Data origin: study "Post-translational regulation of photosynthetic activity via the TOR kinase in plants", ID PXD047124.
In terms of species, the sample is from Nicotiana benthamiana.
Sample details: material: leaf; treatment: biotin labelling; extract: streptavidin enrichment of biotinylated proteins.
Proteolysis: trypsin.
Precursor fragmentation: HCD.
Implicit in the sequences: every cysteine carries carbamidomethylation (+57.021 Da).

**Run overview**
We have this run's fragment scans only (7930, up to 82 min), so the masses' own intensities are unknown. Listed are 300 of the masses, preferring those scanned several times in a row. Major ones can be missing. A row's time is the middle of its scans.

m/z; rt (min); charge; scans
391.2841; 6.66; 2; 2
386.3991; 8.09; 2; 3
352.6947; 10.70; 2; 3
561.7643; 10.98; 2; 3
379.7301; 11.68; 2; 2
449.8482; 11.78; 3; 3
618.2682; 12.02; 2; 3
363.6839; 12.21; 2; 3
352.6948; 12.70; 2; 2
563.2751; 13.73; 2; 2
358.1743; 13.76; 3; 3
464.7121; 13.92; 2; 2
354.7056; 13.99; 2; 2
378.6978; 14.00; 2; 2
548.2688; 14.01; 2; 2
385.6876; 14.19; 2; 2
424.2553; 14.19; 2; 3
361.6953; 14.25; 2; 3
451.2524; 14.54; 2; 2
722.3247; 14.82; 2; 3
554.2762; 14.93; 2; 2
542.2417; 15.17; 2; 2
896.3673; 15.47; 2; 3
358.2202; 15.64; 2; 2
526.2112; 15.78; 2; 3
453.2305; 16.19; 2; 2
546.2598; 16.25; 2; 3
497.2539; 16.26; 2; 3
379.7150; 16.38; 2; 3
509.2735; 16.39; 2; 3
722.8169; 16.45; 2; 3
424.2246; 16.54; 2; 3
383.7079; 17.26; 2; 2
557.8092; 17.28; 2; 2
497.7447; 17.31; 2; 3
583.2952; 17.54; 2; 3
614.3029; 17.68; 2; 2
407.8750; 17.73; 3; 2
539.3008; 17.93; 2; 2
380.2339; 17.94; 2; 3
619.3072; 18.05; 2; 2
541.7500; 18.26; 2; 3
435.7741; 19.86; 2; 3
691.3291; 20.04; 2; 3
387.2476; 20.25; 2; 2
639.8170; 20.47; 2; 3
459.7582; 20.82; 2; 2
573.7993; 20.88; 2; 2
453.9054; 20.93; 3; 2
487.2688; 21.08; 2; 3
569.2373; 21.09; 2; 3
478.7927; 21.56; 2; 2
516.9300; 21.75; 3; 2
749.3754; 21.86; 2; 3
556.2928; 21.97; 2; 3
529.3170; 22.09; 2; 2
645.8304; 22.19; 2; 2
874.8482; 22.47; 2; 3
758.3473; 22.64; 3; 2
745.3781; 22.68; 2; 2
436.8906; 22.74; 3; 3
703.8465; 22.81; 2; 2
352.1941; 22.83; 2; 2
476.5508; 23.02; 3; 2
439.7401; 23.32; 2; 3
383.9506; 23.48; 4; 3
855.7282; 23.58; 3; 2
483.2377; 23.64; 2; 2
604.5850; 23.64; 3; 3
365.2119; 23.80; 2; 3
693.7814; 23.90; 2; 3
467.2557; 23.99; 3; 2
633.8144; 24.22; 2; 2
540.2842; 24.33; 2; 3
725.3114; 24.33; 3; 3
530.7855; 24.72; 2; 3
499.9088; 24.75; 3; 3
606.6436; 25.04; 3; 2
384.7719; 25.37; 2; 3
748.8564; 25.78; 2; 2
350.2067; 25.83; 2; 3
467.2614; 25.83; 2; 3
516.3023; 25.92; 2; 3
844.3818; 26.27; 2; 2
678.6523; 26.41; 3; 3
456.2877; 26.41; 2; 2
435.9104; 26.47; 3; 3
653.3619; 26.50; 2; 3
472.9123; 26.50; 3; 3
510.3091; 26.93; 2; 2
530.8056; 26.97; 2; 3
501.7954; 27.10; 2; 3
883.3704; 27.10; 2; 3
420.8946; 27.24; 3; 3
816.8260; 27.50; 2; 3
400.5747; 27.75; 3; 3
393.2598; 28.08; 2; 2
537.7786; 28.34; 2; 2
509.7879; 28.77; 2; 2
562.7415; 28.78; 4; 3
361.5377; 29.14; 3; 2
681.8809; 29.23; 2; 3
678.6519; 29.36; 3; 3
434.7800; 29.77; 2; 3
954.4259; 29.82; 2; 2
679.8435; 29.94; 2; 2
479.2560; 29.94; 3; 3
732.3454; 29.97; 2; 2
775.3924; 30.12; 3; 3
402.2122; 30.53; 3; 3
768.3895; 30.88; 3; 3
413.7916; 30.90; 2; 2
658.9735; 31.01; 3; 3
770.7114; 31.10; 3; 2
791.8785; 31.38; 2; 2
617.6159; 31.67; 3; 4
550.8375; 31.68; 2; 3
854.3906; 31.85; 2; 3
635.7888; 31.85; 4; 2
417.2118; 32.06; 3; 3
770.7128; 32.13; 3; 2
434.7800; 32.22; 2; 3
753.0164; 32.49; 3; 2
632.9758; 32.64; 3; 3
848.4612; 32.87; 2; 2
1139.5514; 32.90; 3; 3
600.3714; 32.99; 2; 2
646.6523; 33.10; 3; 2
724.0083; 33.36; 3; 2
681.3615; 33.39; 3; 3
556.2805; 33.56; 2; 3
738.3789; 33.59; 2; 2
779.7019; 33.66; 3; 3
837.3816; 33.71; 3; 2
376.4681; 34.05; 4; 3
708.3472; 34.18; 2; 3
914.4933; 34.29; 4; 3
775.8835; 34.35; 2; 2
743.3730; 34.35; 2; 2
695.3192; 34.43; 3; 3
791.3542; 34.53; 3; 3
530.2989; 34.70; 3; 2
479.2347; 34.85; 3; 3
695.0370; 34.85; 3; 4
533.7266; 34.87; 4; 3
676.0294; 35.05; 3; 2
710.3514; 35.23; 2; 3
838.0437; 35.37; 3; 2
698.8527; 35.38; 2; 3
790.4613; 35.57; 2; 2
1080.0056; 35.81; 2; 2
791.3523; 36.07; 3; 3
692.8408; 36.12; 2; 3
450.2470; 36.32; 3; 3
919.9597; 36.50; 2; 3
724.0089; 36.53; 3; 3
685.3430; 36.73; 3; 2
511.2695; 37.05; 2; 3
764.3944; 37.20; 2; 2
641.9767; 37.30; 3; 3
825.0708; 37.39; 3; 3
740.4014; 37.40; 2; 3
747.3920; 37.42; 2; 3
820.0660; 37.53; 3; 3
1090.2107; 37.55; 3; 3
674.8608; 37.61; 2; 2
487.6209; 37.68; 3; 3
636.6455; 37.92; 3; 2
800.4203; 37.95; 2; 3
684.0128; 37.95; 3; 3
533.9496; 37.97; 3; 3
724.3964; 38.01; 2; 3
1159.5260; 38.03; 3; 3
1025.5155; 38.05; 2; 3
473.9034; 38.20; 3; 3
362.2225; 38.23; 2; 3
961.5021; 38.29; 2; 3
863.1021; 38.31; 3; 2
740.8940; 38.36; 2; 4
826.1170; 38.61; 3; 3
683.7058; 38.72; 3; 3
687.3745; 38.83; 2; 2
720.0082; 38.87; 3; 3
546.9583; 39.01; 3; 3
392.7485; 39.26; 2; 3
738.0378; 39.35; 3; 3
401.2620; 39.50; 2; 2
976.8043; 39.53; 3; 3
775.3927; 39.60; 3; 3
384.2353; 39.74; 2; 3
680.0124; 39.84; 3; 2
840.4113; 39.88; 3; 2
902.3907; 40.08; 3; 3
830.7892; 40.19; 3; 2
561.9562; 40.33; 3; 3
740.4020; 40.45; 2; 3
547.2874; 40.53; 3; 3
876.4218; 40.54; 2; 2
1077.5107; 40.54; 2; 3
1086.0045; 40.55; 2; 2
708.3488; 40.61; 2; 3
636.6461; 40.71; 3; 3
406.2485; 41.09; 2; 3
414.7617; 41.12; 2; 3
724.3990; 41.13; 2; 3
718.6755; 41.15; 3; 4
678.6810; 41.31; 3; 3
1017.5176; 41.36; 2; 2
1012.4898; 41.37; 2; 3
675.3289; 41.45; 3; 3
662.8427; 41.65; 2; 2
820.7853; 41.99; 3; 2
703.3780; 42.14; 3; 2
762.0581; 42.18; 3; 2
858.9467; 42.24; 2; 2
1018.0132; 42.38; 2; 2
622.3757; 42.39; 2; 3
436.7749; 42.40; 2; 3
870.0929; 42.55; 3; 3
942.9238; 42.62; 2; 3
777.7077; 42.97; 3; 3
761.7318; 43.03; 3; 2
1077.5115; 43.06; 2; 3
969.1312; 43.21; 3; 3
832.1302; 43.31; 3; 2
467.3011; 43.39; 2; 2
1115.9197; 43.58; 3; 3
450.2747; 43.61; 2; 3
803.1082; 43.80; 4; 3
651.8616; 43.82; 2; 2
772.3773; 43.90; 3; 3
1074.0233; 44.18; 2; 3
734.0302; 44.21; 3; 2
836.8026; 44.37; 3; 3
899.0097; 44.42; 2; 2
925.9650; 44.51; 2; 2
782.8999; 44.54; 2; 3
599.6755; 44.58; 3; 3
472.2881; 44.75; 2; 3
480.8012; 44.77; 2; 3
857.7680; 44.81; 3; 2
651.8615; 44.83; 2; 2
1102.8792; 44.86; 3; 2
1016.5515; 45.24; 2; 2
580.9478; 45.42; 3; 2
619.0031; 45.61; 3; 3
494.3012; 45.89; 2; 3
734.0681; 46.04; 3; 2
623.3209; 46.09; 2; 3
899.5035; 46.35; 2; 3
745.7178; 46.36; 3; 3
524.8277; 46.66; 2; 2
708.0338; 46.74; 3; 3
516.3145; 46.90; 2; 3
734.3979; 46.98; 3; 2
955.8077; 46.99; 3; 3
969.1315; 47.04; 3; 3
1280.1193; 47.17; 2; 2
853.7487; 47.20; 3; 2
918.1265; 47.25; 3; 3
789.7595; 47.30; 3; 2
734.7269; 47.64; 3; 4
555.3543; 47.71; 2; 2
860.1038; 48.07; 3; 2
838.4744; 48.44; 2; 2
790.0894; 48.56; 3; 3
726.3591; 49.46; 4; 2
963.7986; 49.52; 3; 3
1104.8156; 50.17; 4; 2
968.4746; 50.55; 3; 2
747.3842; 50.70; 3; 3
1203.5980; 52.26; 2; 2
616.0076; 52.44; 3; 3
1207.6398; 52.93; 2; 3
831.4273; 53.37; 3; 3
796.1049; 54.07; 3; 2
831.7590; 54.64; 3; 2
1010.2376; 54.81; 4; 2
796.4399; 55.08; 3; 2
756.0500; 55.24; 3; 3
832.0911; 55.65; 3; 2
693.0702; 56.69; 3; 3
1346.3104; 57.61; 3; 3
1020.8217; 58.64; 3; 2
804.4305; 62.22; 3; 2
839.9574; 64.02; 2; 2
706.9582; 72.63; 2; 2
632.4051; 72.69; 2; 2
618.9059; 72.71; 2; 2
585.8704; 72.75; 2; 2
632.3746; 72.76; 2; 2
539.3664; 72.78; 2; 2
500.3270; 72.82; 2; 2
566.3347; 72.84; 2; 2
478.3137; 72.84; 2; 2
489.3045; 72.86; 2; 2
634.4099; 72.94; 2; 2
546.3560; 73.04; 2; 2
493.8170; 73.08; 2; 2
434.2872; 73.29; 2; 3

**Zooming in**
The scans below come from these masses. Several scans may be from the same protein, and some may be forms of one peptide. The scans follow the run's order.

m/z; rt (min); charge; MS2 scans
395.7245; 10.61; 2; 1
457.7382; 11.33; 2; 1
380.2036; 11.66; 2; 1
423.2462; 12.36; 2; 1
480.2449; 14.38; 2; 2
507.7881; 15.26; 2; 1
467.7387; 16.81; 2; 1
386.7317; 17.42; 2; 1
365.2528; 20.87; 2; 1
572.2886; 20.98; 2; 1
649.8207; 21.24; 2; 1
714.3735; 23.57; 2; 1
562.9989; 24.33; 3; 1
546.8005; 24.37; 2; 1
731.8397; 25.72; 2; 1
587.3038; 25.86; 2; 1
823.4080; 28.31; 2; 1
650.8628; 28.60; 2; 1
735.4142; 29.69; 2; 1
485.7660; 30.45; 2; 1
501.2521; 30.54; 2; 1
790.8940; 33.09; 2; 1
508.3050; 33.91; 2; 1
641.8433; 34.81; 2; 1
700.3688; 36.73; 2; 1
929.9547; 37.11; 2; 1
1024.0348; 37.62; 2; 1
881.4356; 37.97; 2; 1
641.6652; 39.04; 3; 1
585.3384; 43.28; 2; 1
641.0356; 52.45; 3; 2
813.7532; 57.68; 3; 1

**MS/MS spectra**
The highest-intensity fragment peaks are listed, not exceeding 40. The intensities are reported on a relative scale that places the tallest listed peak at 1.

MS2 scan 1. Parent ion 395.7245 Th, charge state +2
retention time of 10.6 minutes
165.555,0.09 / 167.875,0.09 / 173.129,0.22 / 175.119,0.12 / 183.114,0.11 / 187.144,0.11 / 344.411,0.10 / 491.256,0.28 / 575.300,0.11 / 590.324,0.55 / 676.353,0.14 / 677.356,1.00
Peak labels:
mz,ion
175.119,y1 +R
491.256,y4 +TQS
590.324,y5 +V
677.356,y6 +S
183.114,b2-H2O
173.129,a2
Likeliest peptide: ISVTQSR (confidence 0.99)
Protein: Peroxisomal membrane protein PEX14 (LOC104241766, A0A1U7XSH1, Nicotiana sylvestris)

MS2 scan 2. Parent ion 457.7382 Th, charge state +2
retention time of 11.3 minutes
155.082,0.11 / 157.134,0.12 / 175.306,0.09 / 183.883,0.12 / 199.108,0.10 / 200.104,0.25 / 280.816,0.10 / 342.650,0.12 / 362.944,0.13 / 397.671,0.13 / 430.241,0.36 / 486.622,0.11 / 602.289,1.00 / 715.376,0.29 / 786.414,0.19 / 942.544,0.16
Peak labels:
mz,ion
430.241,y4
602.289,y6 +GD
715.376,y7 +I
786.414,y8 +A
200.104,b3 +GAA
Likeliest peptide: GAAIGDSAPR (confidence 0.90)
Protein: D-xylose-proton symporter-like 2 isoform X1 (LOC104226884, A0A1U7WSR5, Nicotiana sylvestris)

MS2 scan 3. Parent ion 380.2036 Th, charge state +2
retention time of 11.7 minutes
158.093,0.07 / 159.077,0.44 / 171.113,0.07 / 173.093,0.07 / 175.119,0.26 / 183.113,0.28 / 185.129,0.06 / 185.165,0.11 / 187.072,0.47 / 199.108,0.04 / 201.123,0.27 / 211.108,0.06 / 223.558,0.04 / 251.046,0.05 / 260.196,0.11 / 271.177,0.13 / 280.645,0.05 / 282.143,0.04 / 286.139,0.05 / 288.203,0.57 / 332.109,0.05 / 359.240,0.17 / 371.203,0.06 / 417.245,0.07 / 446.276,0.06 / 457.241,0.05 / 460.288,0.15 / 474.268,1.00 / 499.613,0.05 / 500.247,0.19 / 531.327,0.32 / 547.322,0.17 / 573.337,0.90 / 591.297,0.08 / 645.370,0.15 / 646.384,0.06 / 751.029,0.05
Peak labels:
mz,ion
175.119,y1 +R
288.203,y2 +I
417.245,y3 +E
474.268,y4 +G
573.337,y5 +V
187.072,b2 +GE
286.139,b3 +V
158.093,y1-NH3
271.177,y2-NH3
457.241,y4-NH3
159.077,a2
Likeliest peptide: GEVGEIR (confidence 0.95)
Protein: Vesicle-associated membrane protein 714 isoform X1 (LOC104237012, A0A1U7XR09, Nicotiana sylvestris)

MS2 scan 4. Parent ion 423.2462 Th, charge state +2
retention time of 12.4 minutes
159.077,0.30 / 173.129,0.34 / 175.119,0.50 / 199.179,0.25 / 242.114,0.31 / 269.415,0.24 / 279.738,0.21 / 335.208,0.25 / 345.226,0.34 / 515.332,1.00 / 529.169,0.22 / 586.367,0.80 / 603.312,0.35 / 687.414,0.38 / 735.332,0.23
Peak labels:
mz,ion
175.119,y1 +R
345.226,y3 +AV
515.332,y5 +GI
586.367,y6 +A
687.414,y7 +T
159.077,b2 +AS
335.208,y7-H2O²⁺
242.114,b3-H2O
Likeliest peptide: ASTAGIAVR (confidence 0.99)
Protein: a variant or close relative of Programmed cell death protein 4-like (LOC104238429, A0A1U7XJL8, Nicotiana sylvestris)

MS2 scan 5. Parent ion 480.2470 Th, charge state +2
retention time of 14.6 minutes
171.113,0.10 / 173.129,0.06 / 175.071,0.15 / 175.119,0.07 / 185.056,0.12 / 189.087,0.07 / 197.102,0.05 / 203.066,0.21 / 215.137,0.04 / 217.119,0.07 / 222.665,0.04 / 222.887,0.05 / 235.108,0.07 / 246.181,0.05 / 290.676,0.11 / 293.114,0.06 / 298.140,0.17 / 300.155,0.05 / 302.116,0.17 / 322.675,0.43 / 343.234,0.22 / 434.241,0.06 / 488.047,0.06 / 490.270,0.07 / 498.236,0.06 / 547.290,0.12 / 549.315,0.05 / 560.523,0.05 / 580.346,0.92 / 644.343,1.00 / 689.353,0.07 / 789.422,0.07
Peak labels:
mz,ion
246.181,y2 +VK
343.234,y3 +P
490.270,y4 +M[Oxidation]
547.290,y5 +G
644.343,y6 +P
322.675,y6²⁺
203.066,b2 +DS
580.346,y6-CH4SO
290.676,y6-CH4SO²⁺
185.056,b2-H2O
298.140,b3-H2O
175.071,a2
302.116,int PGM[Oxidation]
498.236,int PGM[Oxidation]PV
Likeliest peptide: DSLPGM[Oxidation]PVK (confidence 0.99)
Protein: Proteinase inhibitor (U3MY90, Nicotiana benthamiana)

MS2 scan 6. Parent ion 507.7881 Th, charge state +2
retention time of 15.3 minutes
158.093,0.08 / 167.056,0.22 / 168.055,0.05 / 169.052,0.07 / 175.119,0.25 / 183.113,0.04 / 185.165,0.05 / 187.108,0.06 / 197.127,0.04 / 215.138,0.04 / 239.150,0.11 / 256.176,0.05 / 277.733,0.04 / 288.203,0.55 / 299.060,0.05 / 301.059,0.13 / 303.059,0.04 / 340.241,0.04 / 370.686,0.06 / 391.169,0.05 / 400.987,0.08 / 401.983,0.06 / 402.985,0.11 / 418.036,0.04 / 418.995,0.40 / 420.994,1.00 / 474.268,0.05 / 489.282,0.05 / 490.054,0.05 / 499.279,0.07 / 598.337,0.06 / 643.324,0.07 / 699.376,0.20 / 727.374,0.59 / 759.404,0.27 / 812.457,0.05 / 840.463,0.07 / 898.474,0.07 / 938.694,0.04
Compared with scan 3, this peptide measures about 255.17 Da heavier. The peaks in common include that scan's y1, y2 and y4.
Peak labels:
mz,ion
175.119,y1 +R
288.203,y2 +I
474.268,y4 +GE
759.404,y7 +GEV
256.176,b2 +VR
598.337,b6
727.374,b7 +E
840.463,b8 +I
158.093,y1-NH3
898.474,y8-NH3
239.150,b2-NH3
699.376,a7
499.279,precursor-NH3²⁺
Likeliest peptide: VRGEVGEIR (confidence 0.95)
Protein: Vesicle-associated membrane protein 714 isoform X1 (LOC104237012, A0A1U7XR09, Nicotiana sylvestris)

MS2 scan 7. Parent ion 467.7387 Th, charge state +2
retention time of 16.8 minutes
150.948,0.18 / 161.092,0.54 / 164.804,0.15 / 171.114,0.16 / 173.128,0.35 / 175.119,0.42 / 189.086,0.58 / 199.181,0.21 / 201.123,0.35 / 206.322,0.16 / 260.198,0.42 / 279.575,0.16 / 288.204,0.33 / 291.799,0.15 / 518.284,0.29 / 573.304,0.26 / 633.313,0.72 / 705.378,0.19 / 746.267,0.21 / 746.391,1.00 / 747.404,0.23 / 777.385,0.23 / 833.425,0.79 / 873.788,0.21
Peak labels:
mz,ion
260.198,y2 +LK
518.284,y4 +EE
633.313,y5 +D
746.391,y6 +L
833.425,y7 +S
189.086,b2 +TS
161.092,a2
173.128,int SL-CO
201.123,int SL
Likeliest peptide: TSLDEELK (confidence 0.98)
Protein: Nuclear matrix constituent protein 1-like protein isoform X1 (LOC104233303, A0A1U7X2D8, Nicotiana sylvestris)

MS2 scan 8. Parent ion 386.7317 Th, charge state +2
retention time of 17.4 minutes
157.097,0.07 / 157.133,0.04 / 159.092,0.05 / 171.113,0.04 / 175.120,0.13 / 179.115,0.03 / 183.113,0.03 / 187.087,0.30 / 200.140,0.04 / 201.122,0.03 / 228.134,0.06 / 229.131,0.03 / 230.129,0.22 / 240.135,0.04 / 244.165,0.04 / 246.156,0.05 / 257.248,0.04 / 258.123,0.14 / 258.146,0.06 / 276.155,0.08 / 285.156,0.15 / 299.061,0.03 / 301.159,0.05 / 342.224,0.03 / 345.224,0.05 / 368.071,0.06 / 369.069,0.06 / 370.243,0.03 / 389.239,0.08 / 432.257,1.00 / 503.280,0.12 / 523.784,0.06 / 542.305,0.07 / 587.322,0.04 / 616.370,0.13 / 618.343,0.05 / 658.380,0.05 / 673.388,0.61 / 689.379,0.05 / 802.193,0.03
Peak labels:
mz,ion
276.155,y2 +EK
389.239,y3 +L
503.280,y4 +N
616.370,y5 +L
673.388,y6 +G
157.097,b2 +VG
258.146,y2-H2O
285.156,int GLN
Likeliest peptide: VGLNLEK (confidence 0.90)
Protein: CCT-theta (LOC104241930, A0A1U7XZX0, Nicotiana sylvestris)

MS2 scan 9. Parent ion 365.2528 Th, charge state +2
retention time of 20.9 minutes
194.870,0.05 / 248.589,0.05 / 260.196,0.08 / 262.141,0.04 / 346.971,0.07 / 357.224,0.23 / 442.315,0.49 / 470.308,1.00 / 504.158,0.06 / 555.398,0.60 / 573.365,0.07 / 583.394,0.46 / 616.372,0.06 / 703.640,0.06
Peak labels: none made
Likeliest peptide: no reliable match

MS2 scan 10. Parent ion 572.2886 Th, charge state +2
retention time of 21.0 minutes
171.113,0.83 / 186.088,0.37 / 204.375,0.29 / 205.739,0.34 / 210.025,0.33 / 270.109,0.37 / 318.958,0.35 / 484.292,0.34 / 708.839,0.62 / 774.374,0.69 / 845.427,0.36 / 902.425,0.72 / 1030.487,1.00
Peak labels:
mz,ion
774.374,y6
902.425,y8 +GA
1030.487,y10 +GA
171.113,b2 +IG
186.088,int GAG
Likeliest peptide: IGAGAYSDVYK (confidence 0.90)
Protein: cyclin-dependent kinase (LOC104248916, A0A1U7YKC6, Nicotiana sylvestris)

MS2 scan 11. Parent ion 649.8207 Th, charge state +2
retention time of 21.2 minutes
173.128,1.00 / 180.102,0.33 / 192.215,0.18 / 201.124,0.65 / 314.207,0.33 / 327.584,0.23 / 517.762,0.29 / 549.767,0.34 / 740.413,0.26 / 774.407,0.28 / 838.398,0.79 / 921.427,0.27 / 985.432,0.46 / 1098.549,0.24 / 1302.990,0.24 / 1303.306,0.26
Peak labels:
mz,ion
838.398,y7
985.432,y8 +M[Oxidation]
549.767,y9²⁺ +L
201.124,b2 +SL
314.207,b3 +L
517.762,y9-CH4SO²⁺
173.128,a2
Likeliest peptide: SLLM[Oxidation]SQM[Oxidation]SLEK (confidence 0.90)
Protein: Cellulose synthase (LOC104245471, A0A1U7YBQ4, Nicotiana sylvestris)

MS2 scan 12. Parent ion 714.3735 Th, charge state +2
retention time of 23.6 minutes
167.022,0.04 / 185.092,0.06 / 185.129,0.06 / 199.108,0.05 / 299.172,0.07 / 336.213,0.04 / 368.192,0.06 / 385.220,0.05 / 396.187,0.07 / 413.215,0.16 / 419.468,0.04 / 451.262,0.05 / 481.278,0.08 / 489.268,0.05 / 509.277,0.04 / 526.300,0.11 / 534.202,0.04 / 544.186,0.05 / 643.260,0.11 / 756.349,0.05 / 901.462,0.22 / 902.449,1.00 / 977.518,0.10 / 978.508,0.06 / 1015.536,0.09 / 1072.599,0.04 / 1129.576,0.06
Peak labels:
mz,ion
902.449,y8
1015.536,y9 +L
1129.576,y10 +N
185.129,b2 +IA
299.172,b3 +N
413.215,b4 +N
526.300,b5 +L
396.187,b4-NH3
509.277,b5-NH3
385.220,a4
185.092,int PS
544.186,int PSDQ[Deamidated]D
643.260,int PSDQ[Deamidated]DV
Likeliest peptide: IANNLPSDQ[Deamidated]DVIK (confidence 0.75)
Protein: Glucan endo-1,3-beta-glucosidase, acidic isoform GI9-like (LOC104229886, A0A1U7WQQ4, Nicotiana sylvestris), if the peptide is right

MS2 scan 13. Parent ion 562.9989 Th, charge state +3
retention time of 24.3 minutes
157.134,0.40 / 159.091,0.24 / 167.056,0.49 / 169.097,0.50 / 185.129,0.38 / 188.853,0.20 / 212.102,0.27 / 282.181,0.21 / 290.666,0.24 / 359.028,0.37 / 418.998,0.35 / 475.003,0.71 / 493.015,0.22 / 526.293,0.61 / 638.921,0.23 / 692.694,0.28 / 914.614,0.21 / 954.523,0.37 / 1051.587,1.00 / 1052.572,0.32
Peak labels:
mz,ion
954.523,y8
1051.587,y9 +P
526.293,y9²⁺
185.129,b2 +AI
157.134,a2
282.181,int PAL
Likeliest peptide: AIVAPALPPPEQVKEK (confidence 0.60)
Protein: a variant or close relative of Remorin-like isoform X1 (LOC104227621, A0A1U7WU25, Nicotiana sylvestris), if the peptide is right

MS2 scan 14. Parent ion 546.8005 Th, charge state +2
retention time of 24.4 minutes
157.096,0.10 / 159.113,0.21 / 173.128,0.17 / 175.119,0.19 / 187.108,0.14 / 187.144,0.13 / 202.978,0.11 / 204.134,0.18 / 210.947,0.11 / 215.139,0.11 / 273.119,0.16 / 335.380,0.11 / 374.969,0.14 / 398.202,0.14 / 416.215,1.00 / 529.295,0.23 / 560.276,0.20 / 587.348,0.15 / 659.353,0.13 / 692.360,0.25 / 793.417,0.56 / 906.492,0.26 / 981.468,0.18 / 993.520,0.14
Peak labels:
mz,ion
204.134,y2 +GK
416.215,y4 +PD
529.295,y5 +L
692.360,y6 +Y
793.417,y7 +T
906.492,y8 +I
993.520,y9 +S
187.108,b2 +VS
398.202,y4-H2O
159.113,a2
187.144,int IT-CO
215.139,int IT
Likeliest peptide: VSITYLPDGK (confidence 0.99)
Protein: Methylcrotonoyl-CoA carboxylase subunit alpha, mitochondrial isoform X1 (LOC107796067, A0A1S4ACE0, Nicotiana tabacum)

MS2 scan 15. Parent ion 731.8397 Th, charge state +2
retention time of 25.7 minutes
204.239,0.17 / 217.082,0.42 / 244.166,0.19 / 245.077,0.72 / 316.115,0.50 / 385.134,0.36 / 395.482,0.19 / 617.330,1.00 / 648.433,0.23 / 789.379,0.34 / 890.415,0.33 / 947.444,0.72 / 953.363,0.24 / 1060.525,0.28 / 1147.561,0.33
Peak labels:
mz,ion
244.166,y2 +PK
617.330,y5 +PEF
789.379,y7 +GD
947.444,y9 +GT
1060.525,y10 +L
1147.561,y11 +S
245.077,b2 +DE
316.115,b3 +A
385.134,b4-H2O
217.082,a2
Likeliest peptide: DEASLGTGDPEFPK (confidence 0.99)
Protein: Sulfhydryl oxidase 2 isoform X1 (LOC107805354, A0AC58SD82, Nicotiana tabacum)

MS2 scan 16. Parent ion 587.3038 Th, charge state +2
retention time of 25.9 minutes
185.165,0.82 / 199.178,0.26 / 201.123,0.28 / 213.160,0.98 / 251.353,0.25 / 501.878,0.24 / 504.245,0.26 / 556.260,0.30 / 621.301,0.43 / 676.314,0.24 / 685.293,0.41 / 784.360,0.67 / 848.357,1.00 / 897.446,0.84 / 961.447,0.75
Peak labels:
mz,ion
556.260,y4
685.293,y5 +E
848.357,y6 +Y
961.447,y7 +I
213.160,b2 +VL
621.301,y5-CH4SO
784.360,y6-CH4SO
897.446,y7-CH4SO
185.165,a2
Likeliest peptide: VLIYEYM[Oxidation]AR (confidence 0.99)
Protein: non-specific serine/threonine protein kinase (LOC104234007, A0A1U7XFS3, Nicotiana sylvestris)

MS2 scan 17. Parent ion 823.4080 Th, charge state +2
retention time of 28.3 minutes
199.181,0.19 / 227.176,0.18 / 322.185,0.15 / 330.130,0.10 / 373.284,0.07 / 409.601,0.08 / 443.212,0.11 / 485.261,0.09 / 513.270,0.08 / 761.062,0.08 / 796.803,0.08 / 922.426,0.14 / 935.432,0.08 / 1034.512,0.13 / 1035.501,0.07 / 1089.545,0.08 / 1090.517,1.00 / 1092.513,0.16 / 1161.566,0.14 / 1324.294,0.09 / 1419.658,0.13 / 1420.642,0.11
Peak labels:
mz,ion
322.185,y2 +FR
922.426,y8
1090.517,y10 +PA
227.176,b2 +II
485.261,b4 +EE
199.181,a2
330.130,int EEA
443.212,int IEEA
Likeliest peptide: IIEEAPAPN[Deamidated]VSSDFR (confidence 0.80)
Protein: Methylcrotonoyl-CoA carboxylase subunit alpha, mitochondrial isoform X1 (LOC107796067, A0A1S4ACE0, Nicotiana tabacum), if the peptide is right

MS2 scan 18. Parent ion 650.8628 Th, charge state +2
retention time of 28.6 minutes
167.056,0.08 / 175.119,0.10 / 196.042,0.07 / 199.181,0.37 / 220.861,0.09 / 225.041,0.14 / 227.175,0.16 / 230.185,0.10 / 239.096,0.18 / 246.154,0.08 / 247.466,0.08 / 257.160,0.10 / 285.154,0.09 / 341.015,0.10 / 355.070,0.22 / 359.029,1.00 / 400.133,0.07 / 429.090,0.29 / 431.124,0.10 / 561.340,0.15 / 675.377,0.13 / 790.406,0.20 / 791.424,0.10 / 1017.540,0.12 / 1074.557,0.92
Peak labels: none made
Likeliest peptide: unassigned

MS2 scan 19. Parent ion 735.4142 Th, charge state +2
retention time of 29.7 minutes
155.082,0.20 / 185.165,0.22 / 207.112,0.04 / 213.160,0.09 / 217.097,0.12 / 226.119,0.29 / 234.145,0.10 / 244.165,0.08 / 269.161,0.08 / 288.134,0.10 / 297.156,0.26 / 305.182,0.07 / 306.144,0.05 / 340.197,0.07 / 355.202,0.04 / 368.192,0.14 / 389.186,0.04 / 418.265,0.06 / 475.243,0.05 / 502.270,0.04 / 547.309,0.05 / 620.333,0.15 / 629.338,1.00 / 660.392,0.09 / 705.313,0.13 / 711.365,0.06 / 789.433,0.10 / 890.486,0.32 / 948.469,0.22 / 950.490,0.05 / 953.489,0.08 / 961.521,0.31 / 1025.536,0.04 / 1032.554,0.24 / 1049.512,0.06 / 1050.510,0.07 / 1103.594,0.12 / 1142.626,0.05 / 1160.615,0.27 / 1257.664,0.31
Peak labels:
mz,ion
234.145,y2 +SK
305.182,y3 +A
418.265,y4 +L
547.309,y5 +E
660.392,y6 +I
789.433,y7 +E
890.486,y8 +T
961.521,y9 +A
1032.554,y10 +A
1103.594,y11 +A
1160.615,y12 +G
1257.664,y13 +P
629.338,y13²⁺
213.160,b2 +IV
620.333,y13-H2O²⁺
185.165,a2
155.082,int PG
226.119,int PGA
297.156,int PGAA
368.192,int PGAAA
Likeliest peptide: IVPGAAATEIELASK (confidence 0.99)
Protein: CCT-theta (LOC104241930, A0A1U7XZX0, Nicotiana sylvestris)

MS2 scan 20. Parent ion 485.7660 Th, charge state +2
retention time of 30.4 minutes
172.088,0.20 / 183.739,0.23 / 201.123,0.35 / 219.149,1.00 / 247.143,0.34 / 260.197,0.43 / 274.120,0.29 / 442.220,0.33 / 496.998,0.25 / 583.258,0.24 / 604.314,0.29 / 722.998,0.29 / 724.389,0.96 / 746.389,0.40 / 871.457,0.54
Peak labels:
mz,ion
260.197,y2 +LK
724.389,y6
871.457,y7 +F
247.143,b2 +VF
219.149,a2
Likeliest peptide: VFTFSELK (confidence 0.90)
Protein: non-specific serine/threonine protein kinase (LOC104212017, A0A1U7VCE7, Nicotiana sylvestris)

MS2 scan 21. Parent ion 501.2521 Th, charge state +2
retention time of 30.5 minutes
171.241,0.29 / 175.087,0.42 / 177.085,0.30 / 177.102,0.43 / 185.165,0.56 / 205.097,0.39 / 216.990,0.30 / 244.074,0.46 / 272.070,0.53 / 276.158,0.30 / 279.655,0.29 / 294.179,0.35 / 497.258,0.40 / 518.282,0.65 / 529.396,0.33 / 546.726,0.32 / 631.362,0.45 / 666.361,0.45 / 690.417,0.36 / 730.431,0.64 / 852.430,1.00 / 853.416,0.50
Peak labels:
mz,ion
276.158,y2 +EK
518.282,y4 +EL
631.362,y5 +L
730.431,y6 +V
272.070,b2 +[Gln->pyro-Glu]-QC
244.074,a2
Likeliest peptide: [Gln->pyro-Glu]-QCVLELEK (confidence 0.99)
Protein: Nuclear matrix constituent protein 1-like protein isoform X1 (LOC104233303, A0A1U7X2D8, Nicotiana sylvestris)

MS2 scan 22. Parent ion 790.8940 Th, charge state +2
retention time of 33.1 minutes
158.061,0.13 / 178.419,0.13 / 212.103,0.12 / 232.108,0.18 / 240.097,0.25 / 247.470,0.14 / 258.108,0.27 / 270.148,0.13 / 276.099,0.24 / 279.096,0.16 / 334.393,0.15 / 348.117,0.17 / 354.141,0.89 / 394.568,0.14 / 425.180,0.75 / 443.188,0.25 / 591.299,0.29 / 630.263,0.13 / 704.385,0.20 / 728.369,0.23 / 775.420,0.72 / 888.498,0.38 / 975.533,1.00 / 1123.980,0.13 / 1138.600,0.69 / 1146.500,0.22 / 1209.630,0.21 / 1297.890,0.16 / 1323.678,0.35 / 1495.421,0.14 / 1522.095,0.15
Peak labels:
mz,ion
591.299,y5
704.385,y6 +L
775.420,y7 +A
888.498,y8 +I
975.533,y9 +S
1138.600,y10 +Y
1209.630,y11 +A
1323.678,y12 +N
258.108,b2 +EQ
443.188,b4 +NA
240.097,b2-H2O
354.141,b3-H2O
425.180,b4-H2O
Likeliest peptide: EQNAYSIALSEVEK (confidence 0.99)
Protein: a variant or close relative of Nuclear matrix constituent protein 1-like protein isoform X1 (LOC104233303, A0A1U7X2D8, Nicotiana sylvestris)

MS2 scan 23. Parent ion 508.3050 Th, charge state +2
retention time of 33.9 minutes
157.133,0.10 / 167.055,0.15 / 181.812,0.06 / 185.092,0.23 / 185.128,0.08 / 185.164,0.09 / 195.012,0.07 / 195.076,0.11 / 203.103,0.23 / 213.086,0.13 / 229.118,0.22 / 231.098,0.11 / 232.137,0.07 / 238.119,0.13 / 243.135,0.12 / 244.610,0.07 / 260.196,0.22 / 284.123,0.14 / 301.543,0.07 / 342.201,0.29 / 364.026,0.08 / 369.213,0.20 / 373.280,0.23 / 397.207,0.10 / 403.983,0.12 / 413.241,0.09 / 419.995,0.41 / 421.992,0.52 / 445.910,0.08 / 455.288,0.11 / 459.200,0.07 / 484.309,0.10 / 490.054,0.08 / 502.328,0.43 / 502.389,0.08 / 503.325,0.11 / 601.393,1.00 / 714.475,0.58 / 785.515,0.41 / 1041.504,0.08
Peak labels: none made
Likeliest peptide: no reliable match

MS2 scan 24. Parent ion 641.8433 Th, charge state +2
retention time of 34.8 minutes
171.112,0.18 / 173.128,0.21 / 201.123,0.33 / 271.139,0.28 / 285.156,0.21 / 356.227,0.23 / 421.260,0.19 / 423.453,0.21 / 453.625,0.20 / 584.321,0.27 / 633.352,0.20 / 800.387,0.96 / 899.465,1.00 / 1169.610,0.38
Peak labels:
mz,ion
421.260,y3 +FVR
584.321,y4 +Y
800.387,y6 +SE
899.465,y7 +V
1169.610,y11
171.112,b2 +LG
285.156,b4 +GG
271.139,int GGGV
Likeliest peptide: LGGGVVSEYFVR (confidence 0.99)
Protein: Uncharacterized protein LOC104217722 (LOC104217722, A0A1U7VVA4, Nicotiana sylvestris)

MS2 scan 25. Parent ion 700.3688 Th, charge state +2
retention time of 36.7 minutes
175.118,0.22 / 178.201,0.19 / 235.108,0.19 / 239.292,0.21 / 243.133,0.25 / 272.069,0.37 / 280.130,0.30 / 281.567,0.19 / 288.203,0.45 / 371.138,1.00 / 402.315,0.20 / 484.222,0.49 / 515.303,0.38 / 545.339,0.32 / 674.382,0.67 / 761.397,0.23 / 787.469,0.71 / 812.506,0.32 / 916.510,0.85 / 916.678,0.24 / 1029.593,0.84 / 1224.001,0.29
Relative to scan 21, this peptide measures about 398.23 Da heavier. Shared peaks include that scan's b2. Moved by the same mass: that scan's y2 to 674.382 (y5 here), y4 to 916.510 (y7 here), y5 to 1029.593 (y8 here).
Peak labels:
mz,ion
175.118,y1 +R
288.203,y2 +L
545.339,y4 +KE
674.382,y5 +E
787.469,y6 +L
916.510,y7 +E
1029.593,y8 +L
515.303,y8²⁺
272.069,b2 +[Gln->pyro-Glu]-QC
371.138,b3 +V
484.222,b4 +L
243.133,int LE
Likeliest peptide: [Gln->pyro-Glu]-QCVLELEKELR (confidence 0.99)
Protein: Nuclear matrix constituent protein 1-like protein isoform X1 (LOC104233303, A0A1U7X2D8, Nicotiana sylvestris)

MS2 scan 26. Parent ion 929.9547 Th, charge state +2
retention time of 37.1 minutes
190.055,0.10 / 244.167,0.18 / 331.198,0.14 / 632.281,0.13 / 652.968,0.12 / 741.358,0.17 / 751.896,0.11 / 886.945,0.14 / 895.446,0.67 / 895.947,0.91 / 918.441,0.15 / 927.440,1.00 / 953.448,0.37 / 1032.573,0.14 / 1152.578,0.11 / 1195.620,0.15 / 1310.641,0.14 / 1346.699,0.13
Peak labels: none made
Likeliest peptide: none found

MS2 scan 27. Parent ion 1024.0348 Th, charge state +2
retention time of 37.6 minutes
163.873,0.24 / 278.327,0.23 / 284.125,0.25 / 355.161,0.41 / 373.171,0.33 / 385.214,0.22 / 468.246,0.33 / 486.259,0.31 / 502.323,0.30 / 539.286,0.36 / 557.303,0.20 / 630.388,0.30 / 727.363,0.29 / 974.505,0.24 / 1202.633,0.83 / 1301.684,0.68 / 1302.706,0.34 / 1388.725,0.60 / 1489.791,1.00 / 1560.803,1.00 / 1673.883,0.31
Peak labels:
mz,ion
502.323,y4
630.388,y5 +Q
1202.633,y10
1301.684,y11 +V
1388.725,y12 +S
1489.791,y13 +T
1560.803,y14 +A
1673.883,y15 +L
373.171,b4
486.259,b5 +L
557.303,b6 +A
284.125,b3-H2O
355.161,b4-H2O
468.246,b5-H2O
539.286,b6-H2O
727.363,b8-H2O
Likeliest peptide: EATALATSVEENSLQLELK picked at isotope +1 (confidence 0.90)
Protein: Nuclear matrix constituent protein 1-like protein isoform X1 (LOC104233303, A0A1U7X2D8, Nicotiana sylvestris)

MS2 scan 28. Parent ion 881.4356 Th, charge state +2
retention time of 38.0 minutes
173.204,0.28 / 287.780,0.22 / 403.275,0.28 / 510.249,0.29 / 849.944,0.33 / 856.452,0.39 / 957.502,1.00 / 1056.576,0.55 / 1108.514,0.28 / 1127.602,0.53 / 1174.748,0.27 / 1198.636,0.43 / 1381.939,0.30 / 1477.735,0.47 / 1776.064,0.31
Peak labels:
mz,ion
856.452,y8
957.502,y9 +T
1056.576,y10 +V
1127.602,y11 +A
1198.636,y12 +A
Likeliest peptide: DGIDYAAVTVQ[Deamidated]LPGGER (confidence 0.80)
Protein: Oxygen-evolving enhancer protein 1, chloroplastic (psbO4, I0B7J4, Nicotiana benthamiana), if the peptide is right

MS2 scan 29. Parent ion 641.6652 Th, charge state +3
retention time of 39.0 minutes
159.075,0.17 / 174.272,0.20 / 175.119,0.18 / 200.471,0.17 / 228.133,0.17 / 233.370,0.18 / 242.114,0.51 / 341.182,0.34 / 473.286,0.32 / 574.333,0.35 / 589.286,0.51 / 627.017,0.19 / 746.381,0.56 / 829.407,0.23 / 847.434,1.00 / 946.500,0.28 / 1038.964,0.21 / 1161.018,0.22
Peak labels:
mz,ion
175.119,y1 +R
473.286,y5
574.333,y6 +T
746.381,y8 +GN[Deamidated]
847.434,y9 +T
946.500,y10 +V
159.075,b2 +GT
242.114,b3-H2O
341.182,b4-H2O
228.133,int GAV
Likeliest peptide: GTTVLAEFSAVTGN[Deamidated]TGAVAR (confidence 0.90)
Protein: Vesicle-associated membrane protein 714 isoform X1 (LOC104237012, A0A1U7XR09, Nicotiana sylvestris)

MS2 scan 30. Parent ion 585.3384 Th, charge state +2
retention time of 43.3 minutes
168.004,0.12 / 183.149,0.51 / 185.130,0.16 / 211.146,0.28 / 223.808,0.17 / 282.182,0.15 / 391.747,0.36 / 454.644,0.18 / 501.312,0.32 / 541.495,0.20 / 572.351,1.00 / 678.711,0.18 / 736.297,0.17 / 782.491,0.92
Peak labels:
mz,ion
501.312,y5
572.351,y6 +A
782.491,y8 +PI
391.747,y8²⁺
183.149,int IP-CO
185.130,int IA
211.146,int IP
282.182,int PIA
Likeliest peptide: [Gln->pyro-Glu]-QYIPIAGGVLR (confidence 0.90)
Protein: Methyltransferase (LOC104231190, A0A1U7X7I6, Nicotiana sylvestris)

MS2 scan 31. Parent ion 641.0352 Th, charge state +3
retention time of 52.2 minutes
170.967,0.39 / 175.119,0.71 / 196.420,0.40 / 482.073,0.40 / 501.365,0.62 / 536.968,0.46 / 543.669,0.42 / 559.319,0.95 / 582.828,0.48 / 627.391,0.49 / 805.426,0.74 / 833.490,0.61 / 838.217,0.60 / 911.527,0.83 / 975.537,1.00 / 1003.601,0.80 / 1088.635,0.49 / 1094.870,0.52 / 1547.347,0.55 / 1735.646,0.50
Peak labels: none made
Likeliest peptide: unidentified

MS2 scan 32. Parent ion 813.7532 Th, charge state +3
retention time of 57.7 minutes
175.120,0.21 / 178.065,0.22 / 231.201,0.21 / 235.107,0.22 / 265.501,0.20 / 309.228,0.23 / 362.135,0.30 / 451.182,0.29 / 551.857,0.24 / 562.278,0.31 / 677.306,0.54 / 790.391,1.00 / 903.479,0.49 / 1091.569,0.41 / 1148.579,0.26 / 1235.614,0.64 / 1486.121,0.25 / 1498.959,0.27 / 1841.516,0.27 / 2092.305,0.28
Peak labels:
mz,ion
175.120,y1 +R
562.278,y4 +QCV
677.306,y5 +D
790.391,y6 +L
903.479,y7 +I
1148.579,y10 +GST
1235.614,y11 +S
451.182,b4
1091.569,b10
362.135,b3-H2O
235.107,int YA
Likeliest peptide: DTYALETAILLSGSTILDQCVR (confidence 0.90)
Protein: Binding partner of ACD11 1 isoform X1 (LOC107759357, A0A1S3WYH8, Nicotiana tabacum)

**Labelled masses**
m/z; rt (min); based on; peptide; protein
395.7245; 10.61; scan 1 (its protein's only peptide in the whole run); ISVTQSR; Peroxisomal membrane protein PEX14 (A0A1U7XSH1) (rests on one peptide)
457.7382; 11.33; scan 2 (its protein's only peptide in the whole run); GAAIGDSAPR; D-xylose-proton symporter-like 2 isoform X1 (A0A1U7WSR5) (rests on one peptide)
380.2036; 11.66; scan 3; GEVGEIR; Vesicle-associated membrane protein 714 isoform X1 (A0A1U7XR09)
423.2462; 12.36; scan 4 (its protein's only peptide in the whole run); ASTAGIAVR; a variant or close relative of Programmed cell death protein 4-like (A0A1U7XJL8) (rests on one peptide)
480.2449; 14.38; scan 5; DSLPGM[Oxidation]PVK; Proteinase inhibitor (U3MY90)
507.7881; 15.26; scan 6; VRGEVGEIR; Vesicle-associated membrane protein 714 isoform X1 (A0A1U7XR09)
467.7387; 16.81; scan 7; TSLDEELK; Nuclear matrix constituent protein 1-like protein isoform X1 (A0A1U7X2D8)
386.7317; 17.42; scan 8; VGLNLEK; CCT-theta (A0A1U7XZX0)
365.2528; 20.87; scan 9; unknown; -
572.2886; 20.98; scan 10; IGAGAYSDVYK; cyclin-dependent kinase (A0A1U7YKC6)
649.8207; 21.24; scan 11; SLLM[Oxidation]SQM[Oxidation]SLEK; Cellulose synthase (A0A1U7YBQ4)
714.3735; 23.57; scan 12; IANNLPSDQ[Deamidated]DVIK (uncertain); Glucan endo-1,3-beta-glucosidase, acidic isoform GI9-like (A0A1U7WQQ4), if the peptide is right
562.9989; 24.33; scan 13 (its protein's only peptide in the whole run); AIVAPALPPPEQVKEK (uncertain); a variant or close relative of Remorin-like isoform X1 (A0A1U7WU25), if the peptide is right (rests on one peptide)
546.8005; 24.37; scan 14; VSITYLPDGK; Methylcrotonoyl-CoA carboxylase subunit alpha, mitochondrial isoform X1 (A0A1S4ACE0)
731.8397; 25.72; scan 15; DEASLGTGDPEFPK; Sulfhydryl oxidase 2 isoform X1 (A0AC58SD82)
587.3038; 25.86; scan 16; VLIYEYM[Oxidation]AR; non-specific serine/threonine protein kinase (A0A1U7XFS3)
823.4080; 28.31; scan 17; IIEEAPAPN[Deamidated]VSSDFR (uncertain); Methylcrotonoyl-CoA carboxylase subunit alpha, mitochondrial isoform X1 (A0A1S4ACE0), if the peptide is right
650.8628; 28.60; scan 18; unknown; -
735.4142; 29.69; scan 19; IVPGAAATEIELASK; CCT-theta (A0A1U7XZX0)
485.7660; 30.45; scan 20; VFTFSELK; non-specific serine/threonine protein kinase (A0A1U7VCE7)
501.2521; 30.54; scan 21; [Gln->pyro-Glu]-QCVLELEK; Nuclear matrix constituent protein 1-like protein isoform X1 (A0A1U7X2D8)
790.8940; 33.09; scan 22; EQNAYSIALSEVEK; a variant or close relative of Nuclear matrix constituent protein 1-like protein isoform X1 (A0A1U7X2D8)
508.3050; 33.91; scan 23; unknown; -
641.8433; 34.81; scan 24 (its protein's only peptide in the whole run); LGGGVVSEYFVR; Uncharacterized protein LOC104217722 (A0A1U7VVA4) (rests on one peptide)
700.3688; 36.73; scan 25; [Gln->pyro-Glu]-QCVLELEKELR; Nuclear matrix constituent protein 1-like protein isoform X1 (A0A1U7X2D8)
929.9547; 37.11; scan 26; unknown; -
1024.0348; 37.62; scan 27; EATALATSVEENSLQLELK picked at isotope +1; Nuclear matrix constituent protein 1-like protein isoform X1 (A0A1U7X2D8)
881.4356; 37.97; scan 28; DGIDYAAVTVQ[Deamidated]LPGGER (uncertain); psbO4, if the peptide is right
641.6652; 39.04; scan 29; GTTVLAEFSAVTGN[Deamidated]TGAVAR; Vesicle-associated membrane protein 714 isoform X1 (A0A1U7XR09)
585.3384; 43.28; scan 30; [Gln->pyro-Glu]-QYIPIAGGVLR; Methyltransferase (A0A1U7X7I6)
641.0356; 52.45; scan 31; unknown; -
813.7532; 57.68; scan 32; DTYALETAILLSGSTILDQCVR; Binding partner of ACD11 1 isoform X1 (A0A1S3WYH8)

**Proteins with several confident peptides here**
- Scans 3, 6 and 29: 3 peptides of Vesicle-associated membrane protein 714 isoform X1 (LOC104237012, A0A1U7XR09, Nicotiana sylvestris). These scans cover residues 11-30 and 130-138 of its 220 residues.
- Scans 7, 21, 22, 25 and 27: 5 peptides of Nuclear matrix constituent protein 1-like protein isoform X1 (LOC104233303, A0A1U7X2D8, Nicotiana sylvestris) or of its close relatives.
- Scans 8 and 19: 2 peptides of CCT-theta (LOC104241930, A0A1U7XZX0, Nicotiana sylvestris). These scans cover residues 406-420 and 476-482 of its 541 residues.